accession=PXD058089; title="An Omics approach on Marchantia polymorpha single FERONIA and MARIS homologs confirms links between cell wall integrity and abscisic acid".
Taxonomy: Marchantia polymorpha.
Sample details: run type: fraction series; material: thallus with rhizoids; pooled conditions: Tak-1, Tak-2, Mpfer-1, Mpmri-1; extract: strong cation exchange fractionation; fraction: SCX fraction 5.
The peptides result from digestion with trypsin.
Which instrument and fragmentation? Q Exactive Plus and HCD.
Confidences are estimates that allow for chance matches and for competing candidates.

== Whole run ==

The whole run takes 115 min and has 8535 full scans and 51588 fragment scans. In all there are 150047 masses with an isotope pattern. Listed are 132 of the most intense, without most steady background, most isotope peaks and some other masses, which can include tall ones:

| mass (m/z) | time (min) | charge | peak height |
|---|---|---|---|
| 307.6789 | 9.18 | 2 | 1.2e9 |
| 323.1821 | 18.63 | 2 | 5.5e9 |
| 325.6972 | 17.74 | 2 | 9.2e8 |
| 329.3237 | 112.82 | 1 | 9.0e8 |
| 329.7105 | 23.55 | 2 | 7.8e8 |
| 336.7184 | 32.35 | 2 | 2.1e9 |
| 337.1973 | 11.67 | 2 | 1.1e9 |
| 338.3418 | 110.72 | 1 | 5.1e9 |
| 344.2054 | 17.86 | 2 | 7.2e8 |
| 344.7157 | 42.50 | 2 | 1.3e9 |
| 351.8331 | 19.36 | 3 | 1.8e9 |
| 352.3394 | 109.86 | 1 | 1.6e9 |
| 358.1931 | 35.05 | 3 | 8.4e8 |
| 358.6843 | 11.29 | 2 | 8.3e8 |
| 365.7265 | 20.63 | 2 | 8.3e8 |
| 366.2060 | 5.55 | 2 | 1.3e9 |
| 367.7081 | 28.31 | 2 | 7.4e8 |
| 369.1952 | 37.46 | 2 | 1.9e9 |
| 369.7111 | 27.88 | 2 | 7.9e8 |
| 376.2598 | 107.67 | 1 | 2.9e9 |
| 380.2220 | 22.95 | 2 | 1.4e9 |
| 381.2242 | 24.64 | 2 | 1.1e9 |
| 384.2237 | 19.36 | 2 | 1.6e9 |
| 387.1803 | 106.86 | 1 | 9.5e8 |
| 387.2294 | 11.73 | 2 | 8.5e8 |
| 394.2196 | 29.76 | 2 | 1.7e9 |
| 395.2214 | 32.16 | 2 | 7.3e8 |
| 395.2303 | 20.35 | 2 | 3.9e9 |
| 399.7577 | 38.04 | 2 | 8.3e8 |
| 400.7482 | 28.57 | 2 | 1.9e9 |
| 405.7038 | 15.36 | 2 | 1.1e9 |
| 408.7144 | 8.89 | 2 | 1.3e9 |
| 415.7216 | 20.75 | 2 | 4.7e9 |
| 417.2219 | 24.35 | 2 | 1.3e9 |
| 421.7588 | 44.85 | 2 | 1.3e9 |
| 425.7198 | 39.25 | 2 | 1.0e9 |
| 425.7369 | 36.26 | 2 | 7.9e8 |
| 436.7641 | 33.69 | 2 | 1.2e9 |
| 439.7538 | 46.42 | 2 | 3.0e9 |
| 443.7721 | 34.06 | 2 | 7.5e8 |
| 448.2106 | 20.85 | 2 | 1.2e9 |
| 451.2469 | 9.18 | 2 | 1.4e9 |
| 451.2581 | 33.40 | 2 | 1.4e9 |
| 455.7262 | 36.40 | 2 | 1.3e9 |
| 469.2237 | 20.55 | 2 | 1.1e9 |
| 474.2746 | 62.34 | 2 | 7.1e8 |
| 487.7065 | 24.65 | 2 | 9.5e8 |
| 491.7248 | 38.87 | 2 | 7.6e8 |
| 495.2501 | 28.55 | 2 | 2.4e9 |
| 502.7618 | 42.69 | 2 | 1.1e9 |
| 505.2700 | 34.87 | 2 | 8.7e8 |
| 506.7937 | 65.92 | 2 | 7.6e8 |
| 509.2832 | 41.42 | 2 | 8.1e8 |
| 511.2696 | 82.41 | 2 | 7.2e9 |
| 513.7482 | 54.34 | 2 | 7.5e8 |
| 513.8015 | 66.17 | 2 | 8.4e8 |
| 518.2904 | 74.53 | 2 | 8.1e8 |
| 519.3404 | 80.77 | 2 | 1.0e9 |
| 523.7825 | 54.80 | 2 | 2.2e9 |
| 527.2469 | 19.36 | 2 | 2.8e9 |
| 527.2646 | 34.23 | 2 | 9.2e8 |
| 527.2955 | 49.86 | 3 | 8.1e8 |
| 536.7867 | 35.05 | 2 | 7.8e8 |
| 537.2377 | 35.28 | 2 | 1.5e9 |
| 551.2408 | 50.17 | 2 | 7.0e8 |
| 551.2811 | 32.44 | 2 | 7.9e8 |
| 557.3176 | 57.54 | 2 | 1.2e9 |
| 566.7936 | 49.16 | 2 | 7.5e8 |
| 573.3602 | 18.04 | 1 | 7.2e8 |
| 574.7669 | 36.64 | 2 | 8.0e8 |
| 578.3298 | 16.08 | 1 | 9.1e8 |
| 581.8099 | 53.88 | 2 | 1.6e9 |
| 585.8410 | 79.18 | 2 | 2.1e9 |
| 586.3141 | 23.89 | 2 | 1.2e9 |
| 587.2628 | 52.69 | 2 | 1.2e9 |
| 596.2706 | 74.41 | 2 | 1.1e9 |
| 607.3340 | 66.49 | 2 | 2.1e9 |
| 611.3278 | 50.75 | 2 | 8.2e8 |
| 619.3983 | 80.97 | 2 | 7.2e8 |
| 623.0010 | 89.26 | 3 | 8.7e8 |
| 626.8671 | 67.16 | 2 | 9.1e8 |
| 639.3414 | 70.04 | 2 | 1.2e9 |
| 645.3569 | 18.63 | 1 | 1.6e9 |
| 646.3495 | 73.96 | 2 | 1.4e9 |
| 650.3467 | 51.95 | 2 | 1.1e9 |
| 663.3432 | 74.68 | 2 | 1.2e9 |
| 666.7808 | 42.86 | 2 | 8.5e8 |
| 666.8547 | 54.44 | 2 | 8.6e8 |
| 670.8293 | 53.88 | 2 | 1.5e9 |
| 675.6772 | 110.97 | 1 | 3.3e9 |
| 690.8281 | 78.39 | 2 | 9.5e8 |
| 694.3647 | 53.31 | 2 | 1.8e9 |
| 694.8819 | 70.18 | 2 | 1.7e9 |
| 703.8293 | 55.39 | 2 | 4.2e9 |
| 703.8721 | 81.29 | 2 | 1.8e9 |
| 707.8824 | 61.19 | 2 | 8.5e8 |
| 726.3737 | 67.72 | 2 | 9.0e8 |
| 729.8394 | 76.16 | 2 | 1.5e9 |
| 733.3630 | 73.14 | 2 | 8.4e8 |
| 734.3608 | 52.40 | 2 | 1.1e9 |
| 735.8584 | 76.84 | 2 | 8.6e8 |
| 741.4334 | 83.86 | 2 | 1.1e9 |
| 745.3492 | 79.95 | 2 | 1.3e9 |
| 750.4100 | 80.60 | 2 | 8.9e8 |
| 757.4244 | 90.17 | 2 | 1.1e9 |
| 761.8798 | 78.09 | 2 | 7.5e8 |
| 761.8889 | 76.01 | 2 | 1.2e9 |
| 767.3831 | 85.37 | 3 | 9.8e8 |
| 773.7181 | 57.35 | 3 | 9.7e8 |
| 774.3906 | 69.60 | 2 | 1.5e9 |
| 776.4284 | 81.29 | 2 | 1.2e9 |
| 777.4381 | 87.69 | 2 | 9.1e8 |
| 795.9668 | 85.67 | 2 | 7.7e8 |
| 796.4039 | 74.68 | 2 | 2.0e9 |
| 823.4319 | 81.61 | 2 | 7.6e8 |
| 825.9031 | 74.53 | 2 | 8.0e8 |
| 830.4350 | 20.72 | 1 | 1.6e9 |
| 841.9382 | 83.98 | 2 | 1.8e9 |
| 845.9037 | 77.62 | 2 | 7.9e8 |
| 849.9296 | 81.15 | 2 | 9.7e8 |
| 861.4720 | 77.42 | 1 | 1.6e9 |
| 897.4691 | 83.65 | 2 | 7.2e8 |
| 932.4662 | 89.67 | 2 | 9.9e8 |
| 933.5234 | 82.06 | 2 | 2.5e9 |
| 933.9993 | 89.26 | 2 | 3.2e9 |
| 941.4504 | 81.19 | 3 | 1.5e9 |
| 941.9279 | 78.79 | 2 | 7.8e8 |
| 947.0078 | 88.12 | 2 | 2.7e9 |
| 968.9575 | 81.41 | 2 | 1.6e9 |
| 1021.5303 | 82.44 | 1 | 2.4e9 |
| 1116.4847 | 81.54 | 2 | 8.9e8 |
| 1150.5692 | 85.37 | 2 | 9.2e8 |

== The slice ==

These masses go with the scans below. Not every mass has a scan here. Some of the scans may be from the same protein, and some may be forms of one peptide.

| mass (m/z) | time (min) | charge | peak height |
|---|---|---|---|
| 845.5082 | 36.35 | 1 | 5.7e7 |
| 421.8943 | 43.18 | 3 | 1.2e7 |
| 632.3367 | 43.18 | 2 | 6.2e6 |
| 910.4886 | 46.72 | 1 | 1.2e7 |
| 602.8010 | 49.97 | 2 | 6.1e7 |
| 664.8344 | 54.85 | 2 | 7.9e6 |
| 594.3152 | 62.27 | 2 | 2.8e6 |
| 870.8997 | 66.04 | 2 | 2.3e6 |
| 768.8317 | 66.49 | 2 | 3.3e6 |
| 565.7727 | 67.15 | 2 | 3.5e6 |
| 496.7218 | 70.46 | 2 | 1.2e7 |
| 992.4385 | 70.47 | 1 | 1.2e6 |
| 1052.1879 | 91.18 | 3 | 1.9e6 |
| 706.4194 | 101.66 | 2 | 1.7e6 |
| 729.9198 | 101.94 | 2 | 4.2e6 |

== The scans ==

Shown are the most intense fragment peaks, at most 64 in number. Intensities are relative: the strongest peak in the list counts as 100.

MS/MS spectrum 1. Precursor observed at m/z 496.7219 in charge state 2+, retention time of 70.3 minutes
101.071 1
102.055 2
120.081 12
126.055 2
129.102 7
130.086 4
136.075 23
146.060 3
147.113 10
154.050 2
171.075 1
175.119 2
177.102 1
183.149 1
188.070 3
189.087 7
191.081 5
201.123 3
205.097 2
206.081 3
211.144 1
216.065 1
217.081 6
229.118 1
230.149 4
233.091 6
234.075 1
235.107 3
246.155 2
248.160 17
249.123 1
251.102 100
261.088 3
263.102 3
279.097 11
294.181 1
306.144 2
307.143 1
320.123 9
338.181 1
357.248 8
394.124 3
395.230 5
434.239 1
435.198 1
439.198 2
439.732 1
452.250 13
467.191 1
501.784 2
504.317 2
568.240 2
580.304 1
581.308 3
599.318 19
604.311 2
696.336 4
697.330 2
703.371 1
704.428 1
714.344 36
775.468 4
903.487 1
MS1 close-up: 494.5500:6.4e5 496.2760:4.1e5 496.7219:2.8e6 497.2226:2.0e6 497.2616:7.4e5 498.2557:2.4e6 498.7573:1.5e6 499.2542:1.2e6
Assignments:
ion	m/z
imm. F	120.081
y1-H2O	129.102
y1-NH3	130.086
imm. Y	136.075
y1	147.113
FG-CO internal	177.102
FG internal	205.097
y2-H2O	230.149
DF-CO internal	235.107
y2	248.160
FT internal	249.123
a2	251.102
b2-H2O	261.088
DF internal	263.102
b2	279.097
GFT internal	306.144
DFG internal	320.123
b3	394.124
y3	395.230
y4-H2O	434.239
y4	452.250
DFGF internal	467.191
y5-H2O	581.308
y5	599.318
y6-H2O	696.336
y6	714.344
Ranked matches: {"DYDFGFTK": "99%"}
From: Purple acid phosphatase (AXG93_291s1130, A0A176VHJ1)
Likely also present: SEASIFPLK [z=2] - b2 217.081, y3 357.248, y4 504.317, y6 704.428, y7 775.468

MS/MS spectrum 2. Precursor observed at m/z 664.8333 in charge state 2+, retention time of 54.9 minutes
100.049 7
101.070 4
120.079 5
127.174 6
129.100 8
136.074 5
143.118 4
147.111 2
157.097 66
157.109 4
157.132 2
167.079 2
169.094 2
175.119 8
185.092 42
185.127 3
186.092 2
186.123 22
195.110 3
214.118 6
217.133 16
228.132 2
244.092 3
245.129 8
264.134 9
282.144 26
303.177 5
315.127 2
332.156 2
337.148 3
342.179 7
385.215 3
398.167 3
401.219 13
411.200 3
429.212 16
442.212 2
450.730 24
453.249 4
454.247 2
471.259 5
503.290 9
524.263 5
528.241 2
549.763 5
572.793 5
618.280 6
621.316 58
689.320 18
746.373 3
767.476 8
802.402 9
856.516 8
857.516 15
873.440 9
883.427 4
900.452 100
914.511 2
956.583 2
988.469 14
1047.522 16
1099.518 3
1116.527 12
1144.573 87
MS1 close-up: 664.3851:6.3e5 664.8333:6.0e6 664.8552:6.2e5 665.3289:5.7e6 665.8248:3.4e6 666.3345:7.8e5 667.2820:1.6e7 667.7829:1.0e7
Assignments:
ion	m/z
imm. Q	101.070
imm. F	120.079
a2	157.097
y1-H2O	157.109
b2-H2O	167.079
y1	175.119
b2	185.092
PP internal	195.110
PF-CO internal	217.133
QD internal	244.092
PF internal	245.129
b3-H2O	264.134
b3	282.144
y2	303.177
PPF internal	342.179
PGQD internal	398.167
a4	401.219
b4-H2O	411.200
b4	429.212
y8-NH3(2+)	442.212
y8(2+)	450.730
y4	503.290
y9(2+)	524.263
y10(2+)	572.793
y11(2+)	621.316
y6	746.373
y8-NH3	883.427
y8	900.452
y9	1047.522
y10	1144.573
Ranked matches: {"SPPFPGQDSLQR": "99%"}
From: Purple acid phosphatase (AXG93_291s1130, A0A176VHJ1)

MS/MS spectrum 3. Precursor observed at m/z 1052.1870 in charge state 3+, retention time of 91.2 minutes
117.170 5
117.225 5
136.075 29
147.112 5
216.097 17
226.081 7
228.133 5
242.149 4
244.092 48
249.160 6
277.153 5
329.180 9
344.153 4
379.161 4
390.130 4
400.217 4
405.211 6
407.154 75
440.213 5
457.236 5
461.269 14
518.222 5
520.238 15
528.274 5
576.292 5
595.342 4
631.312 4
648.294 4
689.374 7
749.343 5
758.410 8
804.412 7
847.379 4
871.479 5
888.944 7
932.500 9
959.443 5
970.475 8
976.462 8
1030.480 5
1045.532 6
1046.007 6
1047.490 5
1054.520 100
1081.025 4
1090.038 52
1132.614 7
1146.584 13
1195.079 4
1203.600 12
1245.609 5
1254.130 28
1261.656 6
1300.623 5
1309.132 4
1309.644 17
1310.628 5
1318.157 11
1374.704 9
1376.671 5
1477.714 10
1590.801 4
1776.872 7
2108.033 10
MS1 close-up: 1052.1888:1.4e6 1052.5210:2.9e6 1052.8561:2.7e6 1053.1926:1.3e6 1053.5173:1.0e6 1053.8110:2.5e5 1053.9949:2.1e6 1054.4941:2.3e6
Assignments:
ion	m/z
imm. Y	136.075
y1	147.112
a2	216.097
b2-H2O	226.081
NL internal	228.133
LQ internal	242.149
b2	244.092
YL-CO internal	249.160
YL internal	277.153
TNL internal	329.180
QTN internal	344.153
a3	379.161
b3-NH3	390.130
TNLA internal	400.217
YLQ internal	405.211
b3	407.154
LQTN internal	457.236
y4	461.269
PAYGE internal	518.222
b4	520.238
y5	576.292
b5	648.294
y6	689.374
b6	749.343
y7	804.412
y16(2+)	888.944
y8	932.500
b8-NH3	959.443
y17(2+)	970.475
b8	976.462
b9-NH3	1030.480
y19-NH3(2+)	1046.007
y19(2+)	1054.520
y20-H2O(2+)	1081.025
y20(2+)	1090.038
y10	1132.614
y21(2+)	1146.584
y22-NH3(2+)	1195.079
y22(2+)	1203.600
y23-NH3(2+)	1245.609
y23(2+)	1254.130
y11	1261.656
y24-H2O(2+)	1309.132
y24-NH3(2+)	1309.644
y24(2+)	1318.157
y25(2+)	1374.704
y12	1376.671
y13	1477.714
y14	1590.801
y16	1776.872
y19	2108.033
Ranked matches: {"NEYLQTNLAPAYGELTDESIKDLDNSLK": "99%"}
From: Uncharacterized protein (Mp_5g06020, A0AAF6BFF6)

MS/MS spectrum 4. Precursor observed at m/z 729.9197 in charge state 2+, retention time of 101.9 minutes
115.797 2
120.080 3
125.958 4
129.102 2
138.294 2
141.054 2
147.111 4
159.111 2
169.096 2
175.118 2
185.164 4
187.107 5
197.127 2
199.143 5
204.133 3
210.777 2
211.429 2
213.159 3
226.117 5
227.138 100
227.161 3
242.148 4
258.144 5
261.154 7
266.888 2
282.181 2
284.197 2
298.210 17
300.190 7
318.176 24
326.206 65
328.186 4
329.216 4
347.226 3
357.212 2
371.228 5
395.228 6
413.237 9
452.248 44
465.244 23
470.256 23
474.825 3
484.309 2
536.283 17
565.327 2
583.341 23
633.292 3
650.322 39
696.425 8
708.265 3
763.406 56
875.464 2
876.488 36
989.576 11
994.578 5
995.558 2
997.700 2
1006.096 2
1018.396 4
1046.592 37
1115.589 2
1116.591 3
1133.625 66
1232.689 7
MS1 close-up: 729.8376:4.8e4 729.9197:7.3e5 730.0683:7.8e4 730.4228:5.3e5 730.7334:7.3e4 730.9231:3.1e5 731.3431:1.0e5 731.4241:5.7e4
Assignments:
ion	m/z
imm. F	120.080
y1-H2O	129.102
y1	147.111
LV-CO internal	185.164
y2-NH3	187.107
a2	199.143
y2	204.133
LV internal	213.159
b2	227.138
SGL internal	258.144
y3	261.154
LVS-H2O internal	282.181
GLI internal	284.197
a3	298.210
LVS internal	300.190
y4	318.176
b3	326.206
LVSG internal	357.212
SGLI internal	371.228
b4-H2O	395.228
b4	413.237
b5-H2O	452.248
y5	465.244
b5	470.256
y6	536.283
b6-H2O	565.327
b6	583.341
y7-NH3	633.292
y7	650.322
b7	696.425
y8	763.406
y9	876.488
y10	989.576
b10	994.578
y11	1046.592
y12-NH3	1116.591
y12	1133.625
y13	1232.689
Ranked matches: {"[Acetyl]-ALVSGLILNAFGGGK": "99%"}
From: Uncharacterized protein (Mp_5g06020, A0AAF6BFF6)

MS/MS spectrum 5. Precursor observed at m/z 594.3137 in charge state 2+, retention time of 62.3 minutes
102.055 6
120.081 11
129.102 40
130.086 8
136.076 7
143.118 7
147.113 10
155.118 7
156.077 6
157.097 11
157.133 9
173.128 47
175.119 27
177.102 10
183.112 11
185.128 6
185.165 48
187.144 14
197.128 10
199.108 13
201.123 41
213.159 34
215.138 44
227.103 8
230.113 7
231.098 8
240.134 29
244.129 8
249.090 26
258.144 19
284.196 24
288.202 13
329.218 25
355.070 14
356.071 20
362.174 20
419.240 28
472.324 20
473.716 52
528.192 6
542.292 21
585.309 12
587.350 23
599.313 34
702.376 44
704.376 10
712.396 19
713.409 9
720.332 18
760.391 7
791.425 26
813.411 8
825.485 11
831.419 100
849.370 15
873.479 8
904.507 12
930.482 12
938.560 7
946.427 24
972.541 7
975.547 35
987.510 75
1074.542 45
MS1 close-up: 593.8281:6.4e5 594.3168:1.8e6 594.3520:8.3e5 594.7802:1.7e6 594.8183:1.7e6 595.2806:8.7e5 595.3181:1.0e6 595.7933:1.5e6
Assignments:
ion	m/z
imm. E	102.055
a2	173.128
y1	175.119
b2-H2O	183.112
b2	201.123
b3-H2O	240.134
SGV internal	244.129
b3	258.144
y2	288.202
y4	472.324
parent-H2O(2+)	585.309
y5	587.350
y6	702.376
y7-H2O	813.411
y7	831.419
y8	930.482
y9	987.510
y10	1074.542
Ranked matches: {"LSGVEDDAILR": "90%"}
From: 3-oxoacyl-[acyl-carrier-protein] synthase, mitochondrial (AXG93_2507s1110, A0A176W5L2)
Likely also present: IVALSTSLANAK [z=2] - y1 147.113, b2 213.159, b3 284.196, y8 791.425, y9 904.507, y10 975.547

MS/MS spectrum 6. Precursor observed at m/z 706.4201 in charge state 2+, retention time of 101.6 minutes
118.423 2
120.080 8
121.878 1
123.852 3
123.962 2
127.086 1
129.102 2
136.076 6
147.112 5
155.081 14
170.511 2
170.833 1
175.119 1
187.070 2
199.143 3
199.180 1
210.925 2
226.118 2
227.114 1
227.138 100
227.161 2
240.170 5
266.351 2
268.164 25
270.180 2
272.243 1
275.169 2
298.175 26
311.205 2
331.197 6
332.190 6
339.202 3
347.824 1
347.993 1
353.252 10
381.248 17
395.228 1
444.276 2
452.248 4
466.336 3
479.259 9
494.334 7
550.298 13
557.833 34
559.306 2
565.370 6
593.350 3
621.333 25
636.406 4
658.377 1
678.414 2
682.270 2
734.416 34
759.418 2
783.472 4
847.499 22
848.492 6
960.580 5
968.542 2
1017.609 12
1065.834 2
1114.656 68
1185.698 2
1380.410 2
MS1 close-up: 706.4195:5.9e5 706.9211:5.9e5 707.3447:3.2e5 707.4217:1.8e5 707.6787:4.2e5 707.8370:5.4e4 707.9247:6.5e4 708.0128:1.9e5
Assignments:
ion	m/z
imm. F	120.080
PG-CO internal	127.086
y1-H2O	129.102
y1	147.112
PG internal	155.081
a2	199.143
APG internal	226.118
b2	227.138
PGL internal	268.164
a3	270.180
y3	275.169
b3	298.175
y4	332.190
LAPG internal	339.202
PGLI internal	381.248
b4	395.228
b5	452.248
y5	479.259
PGLIL internal	494.334
y6	550.298
y12(2+)	557.833
PGLILA internal	565.370
y13(2+)	593.350
y7	621.333
b7	678.414
y8	734.416
y9	847.499
y10	960.580
y11	1017.609
y12	1114.656
y13	1185.698
Ranked matches: {"[Acetyl]-ALAPGLILAAFGGAK": "99%"}
From: a variant or close relative of Uncharacterized protein (Mp_5g06020, A0AAF6BFF6)
Likely also present: VQSGFTTYSGEGFTVDLPSK [z=3] - y3 331.197, y4 444.276, y5 559.306, y6 658.377, y7 759.418

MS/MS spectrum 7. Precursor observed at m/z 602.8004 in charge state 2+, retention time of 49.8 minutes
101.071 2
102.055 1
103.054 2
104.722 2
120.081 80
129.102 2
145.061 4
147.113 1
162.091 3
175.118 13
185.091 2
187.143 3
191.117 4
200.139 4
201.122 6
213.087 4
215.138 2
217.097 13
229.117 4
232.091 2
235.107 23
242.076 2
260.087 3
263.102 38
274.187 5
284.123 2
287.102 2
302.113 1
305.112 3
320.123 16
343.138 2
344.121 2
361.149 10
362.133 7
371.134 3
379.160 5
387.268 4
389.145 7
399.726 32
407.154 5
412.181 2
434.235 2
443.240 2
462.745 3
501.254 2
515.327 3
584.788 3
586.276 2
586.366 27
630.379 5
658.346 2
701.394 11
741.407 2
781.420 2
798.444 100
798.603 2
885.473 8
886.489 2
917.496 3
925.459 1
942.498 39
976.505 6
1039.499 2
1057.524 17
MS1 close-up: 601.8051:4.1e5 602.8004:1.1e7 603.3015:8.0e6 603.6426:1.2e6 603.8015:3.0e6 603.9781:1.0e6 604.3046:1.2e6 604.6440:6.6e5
Assignments:
ion	m/z
imm. Q	101.071
imm. F	120.081
GS internal	145.061
y1	175.118
SP internal	185.091
PD internal	213.087
a2	235.107
DGS-H2O internal	242.076
DGS internal	260.087
b2	263.102
y2	274.187
PDA internal	284.123
b3-H2O	302.113
b3	320.123
a4	379.160
y3	387.268
b4-H2O	389.145
y7(2+)	399.726
b4	407.154
PDAQ internal	412.181
y8-H2O(2+)	434.235
y8(2+)	443.240
y9-H2O(2+)	462.745
y4	515.327
y5	586.366
y6	701.394
y7-NH3	781.420
y7	798.444
y8	885.473
y9	942.498
y10	1057.524
Ranked matches: {"FDGSPDAQIVR": "99%"}
From: Uncharacterized protein (Mp_5g06020, A0AAF6BFF6)

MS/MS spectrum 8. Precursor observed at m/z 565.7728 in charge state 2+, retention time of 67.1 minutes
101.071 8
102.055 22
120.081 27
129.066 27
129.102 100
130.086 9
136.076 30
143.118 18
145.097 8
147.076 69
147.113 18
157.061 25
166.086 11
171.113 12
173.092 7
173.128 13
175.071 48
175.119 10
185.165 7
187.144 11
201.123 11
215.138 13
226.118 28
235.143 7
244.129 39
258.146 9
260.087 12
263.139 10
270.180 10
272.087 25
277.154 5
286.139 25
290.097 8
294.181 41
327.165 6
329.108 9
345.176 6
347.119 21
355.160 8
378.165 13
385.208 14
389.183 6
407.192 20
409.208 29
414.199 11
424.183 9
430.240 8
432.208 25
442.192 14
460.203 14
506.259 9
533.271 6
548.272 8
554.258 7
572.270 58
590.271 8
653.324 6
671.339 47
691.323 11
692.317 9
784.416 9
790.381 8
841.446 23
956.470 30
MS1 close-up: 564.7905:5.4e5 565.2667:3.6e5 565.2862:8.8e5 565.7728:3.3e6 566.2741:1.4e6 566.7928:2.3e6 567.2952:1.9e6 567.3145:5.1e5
Assignments:
ion	m/z
imm. F	120.081
imm. Y	136.076
GL-CO internal	143.118
a2	147.076
b2-H2O	157.061
y1	166.086
GL internal	171.113
b2	175.071
VY-CO internal	235.143
DK internal	244.129
SDG internal	260.087
VY internal	263.139
GLV internal	270.180
b3-H2O	272.087
y2-NH3	277.154
DGL internal	286.139
b3	290.097
y2	294.181
y5-H2O(2+)	327.165
b4-H2O	329.108
b4	347.119
VYD internal	378.165
DGLV internal	385.208
YDK internal	407.192
y3	409.208
a5	432.208
b5-H2O	442.192
b5	460.203
VYDK internal	506.259
y4-H2O	554.258
y4	572.270
y5-H2O	653.324
y5	671.339
y6	784.416
y7	841.446
y8	956.470
Ranked matches: {"SSDGLVYDKF": "99%"}
From: Purple acid phosphatase (AXG93_291s1130, A0A176VHJ1)

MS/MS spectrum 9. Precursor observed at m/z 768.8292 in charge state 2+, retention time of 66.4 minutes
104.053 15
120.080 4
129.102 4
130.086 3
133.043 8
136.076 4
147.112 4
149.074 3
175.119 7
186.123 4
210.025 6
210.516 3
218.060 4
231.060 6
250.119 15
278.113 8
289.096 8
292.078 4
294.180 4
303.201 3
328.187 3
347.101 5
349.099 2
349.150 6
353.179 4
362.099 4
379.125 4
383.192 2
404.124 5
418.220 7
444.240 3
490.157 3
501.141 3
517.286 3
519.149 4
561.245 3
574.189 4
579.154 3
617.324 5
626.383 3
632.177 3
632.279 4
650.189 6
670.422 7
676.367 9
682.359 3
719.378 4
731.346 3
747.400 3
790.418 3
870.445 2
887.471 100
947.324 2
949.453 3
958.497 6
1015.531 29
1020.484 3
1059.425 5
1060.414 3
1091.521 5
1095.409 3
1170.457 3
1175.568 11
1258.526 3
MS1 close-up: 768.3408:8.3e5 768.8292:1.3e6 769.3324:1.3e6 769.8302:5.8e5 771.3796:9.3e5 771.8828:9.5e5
Assignments:
ion	m/z
imm. M	104.053
imm. C(cam)	133.043
y1	175.119
C[Carbamidomethyl]G internal	218.060
b2	231.060
C[Carbamidomethyl]GA internal	289.096
MC[Carbamidomethyl] internal	292.078
MC[Carbamidomethyl]G internal	349.099
b3	362.099
y3	418.220
y8(2+)	444.240
y4	517.286
b5	579.154
b6-H2O	632.177
b6	650.189
y6	719.378
y7	790.418
y8-NH3	870.445
y8	887.471
y10	1015.531
y11	1175.568
Ranked matches: {"DDMC[Carbamidomethyl]GAPATTVGWR": "99%"}
From: Purple acid phosphatase (AXG93_291s1130, A0A176VHJ1)

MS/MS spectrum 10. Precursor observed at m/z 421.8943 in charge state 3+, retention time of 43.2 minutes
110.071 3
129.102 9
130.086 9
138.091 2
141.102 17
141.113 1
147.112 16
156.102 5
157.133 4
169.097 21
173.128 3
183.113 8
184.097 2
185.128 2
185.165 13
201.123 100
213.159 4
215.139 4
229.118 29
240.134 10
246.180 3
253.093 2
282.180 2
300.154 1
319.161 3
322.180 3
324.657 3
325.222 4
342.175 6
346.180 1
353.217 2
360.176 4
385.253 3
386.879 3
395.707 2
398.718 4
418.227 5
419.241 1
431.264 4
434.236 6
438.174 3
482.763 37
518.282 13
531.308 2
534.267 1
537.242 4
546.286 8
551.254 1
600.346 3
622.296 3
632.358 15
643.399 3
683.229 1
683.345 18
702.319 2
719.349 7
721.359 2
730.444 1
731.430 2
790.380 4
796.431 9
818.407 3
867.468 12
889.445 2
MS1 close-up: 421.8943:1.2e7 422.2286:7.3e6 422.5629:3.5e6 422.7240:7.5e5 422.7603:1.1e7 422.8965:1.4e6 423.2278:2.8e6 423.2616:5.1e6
Assignments:
ion	m/z
imm. H	110.071
y1-H2O	129.102
y1-NH3	130.086
AP-CO internal	141.102
y1	147.112
LA-CO internal	157.133
AP internal	169.097
LA internal	185.128
a2	201.123
b2	229.118
APA internal	240.134
y2	246.180
HD internal	253.093
LAP internal	282.180
b3	300.154
y9(3+)	322.180
y6(2+)	342.175
LAPA internal	353.217
y7(2+)	398.718
PAIH internal	419.241
y4	431.264
y8(2+)	434.236
HDNA internal	438.174
y9(2+)	482.763
y10(2+)	518.282
PAIHD internal	534.267
y5	546.286
y6	683.345
y7	796.431
y8	867.468
Ranked matches: {"DLAPAIHDNAVK": "99%"}
From: Uncharacterized protein (Mp_5g06020, A0AAF6BFF6)
Likely also present: LVTIVGDK [z=2] - b2 213.159, y3 319.161, y4 418.227, y5 531.308, y6 632.358, y7 731.430

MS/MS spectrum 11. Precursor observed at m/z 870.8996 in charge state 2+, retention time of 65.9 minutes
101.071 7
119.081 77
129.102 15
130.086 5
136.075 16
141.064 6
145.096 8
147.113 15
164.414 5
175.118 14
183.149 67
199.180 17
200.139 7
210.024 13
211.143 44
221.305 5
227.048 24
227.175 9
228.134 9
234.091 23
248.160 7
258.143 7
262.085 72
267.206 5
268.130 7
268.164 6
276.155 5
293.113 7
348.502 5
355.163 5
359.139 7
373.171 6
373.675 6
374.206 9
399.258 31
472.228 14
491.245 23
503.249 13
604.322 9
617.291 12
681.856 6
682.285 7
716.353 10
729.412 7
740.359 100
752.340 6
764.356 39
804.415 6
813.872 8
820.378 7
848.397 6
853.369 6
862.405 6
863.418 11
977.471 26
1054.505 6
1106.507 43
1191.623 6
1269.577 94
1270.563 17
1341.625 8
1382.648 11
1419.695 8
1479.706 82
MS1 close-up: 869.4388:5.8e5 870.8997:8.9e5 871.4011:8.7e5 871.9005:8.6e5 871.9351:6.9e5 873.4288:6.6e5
Assignments:
ion	m/z
imm. Q	101.071
y1-H2O	129.102
y1-NH3	130.086
imm. Y	136.075
y1	147.113
PI-CO internal	183.149
PI internal	211.143
a2	234.091
y2-H2O	258.143
b2	262.085
y2	276.155
YE internal	293.113
b3	359.139
PIY internal	374.206
b4	472.228
y4	491.245
PIYE internal	503.249
y5	604.322
PIYEN internal	617.291
y12(2+)	740.359
y6	764.356
y13(2+)	820.378
y7	863.418
y8	977.471
y9	1106.507
y10	1269.577
y11	1382.648
y12	1479.706
Ranked matches: {"TC[Carbamidomethyl]PIYENVC[Carbamidomethyl]LSQEK": "99%"}
From: Purple acid phosphatase (AXG93_291s1130, A0A176VHJ1)

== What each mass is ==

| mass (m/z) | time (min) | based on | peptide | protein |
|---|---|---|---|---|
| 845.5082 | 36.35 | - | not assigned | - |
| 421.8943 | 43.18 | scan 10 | DLAPAIHDNAVK | Uncharacterized protein (A0AAF6BFF6) |
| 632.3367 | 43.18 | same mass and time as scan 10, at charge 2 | DLAPAIHDNAVK | Uncharacterized protein (A0AAF6BFF6) |
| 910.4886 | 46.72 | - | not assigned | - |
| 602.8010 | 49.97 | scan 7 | FDGSPDAQIVR | Uncharacterized protein (A0AAF6BFF6) |
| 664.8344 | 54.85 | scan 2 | SPPFPGQDSLQR | Purple acid phosphatase (A0A176VHJ1) |
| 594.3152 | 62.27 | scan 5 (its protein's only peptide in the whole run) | LSGVEDDAILR | 3-oxoacyl-[acyl-carrier-protein] synthase, mitochondrial (A0A176W5L2) (rests on one peptide) |
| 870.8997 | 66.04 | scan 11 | TC[Carbamidomethyl]PIYENVC[Carbamidomethyl]LSQEK | Purple acid phosphatase (A0A176VHJ1) |
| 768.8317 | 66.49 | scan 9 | DDMC[Carbamidomethyl]GAPATTVGWR | Purple acid phosphatase (A0A176VHJ1) |
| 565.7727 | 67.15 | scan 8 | SSDGLVYDKF | Purple acid phosphatase (A0A176VHJ1) |
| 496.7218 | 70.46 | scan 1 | DYDFGFTK | Purple acid phosphatase (A0A176VHJ1) |
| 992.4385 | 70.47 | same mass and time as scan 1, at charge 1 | DYDFGFTK | Purple acid phosphatase (A0A176VHJ1) |
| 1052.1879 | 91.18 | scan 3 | NEYLQTNLAPAYGELTDESIKDLDNSLK | Uncharacterized protein (A0AAF6BFF6) |
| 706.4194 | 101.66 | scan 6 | [Acetyl]-ALAPGLILAAFGGAK | a variant or close relative of Uncharacterized protein (A0AAF6BFF6) |
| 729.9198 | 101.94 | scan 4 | [Acetyl]-ALVSGLILNAFGGGK | Uncharacterized protein (A0AAF6BFF6) |

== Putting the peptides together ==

- Scans 1, 2, 8, 9 and 11: 5 peptides of Purple acid phosphatase (AXG93_291s1130, A0A176VHJ1). These scans cover residues 274-287, 329-340, 557-570, 607-614 and 630-639 of its 665 residues.
- Scans 3, 4, 6, 7 and 10: 5 peptides of Uncharacterized protein (Mp_5g06020, A0AAF6BFF6) or of its close relatives.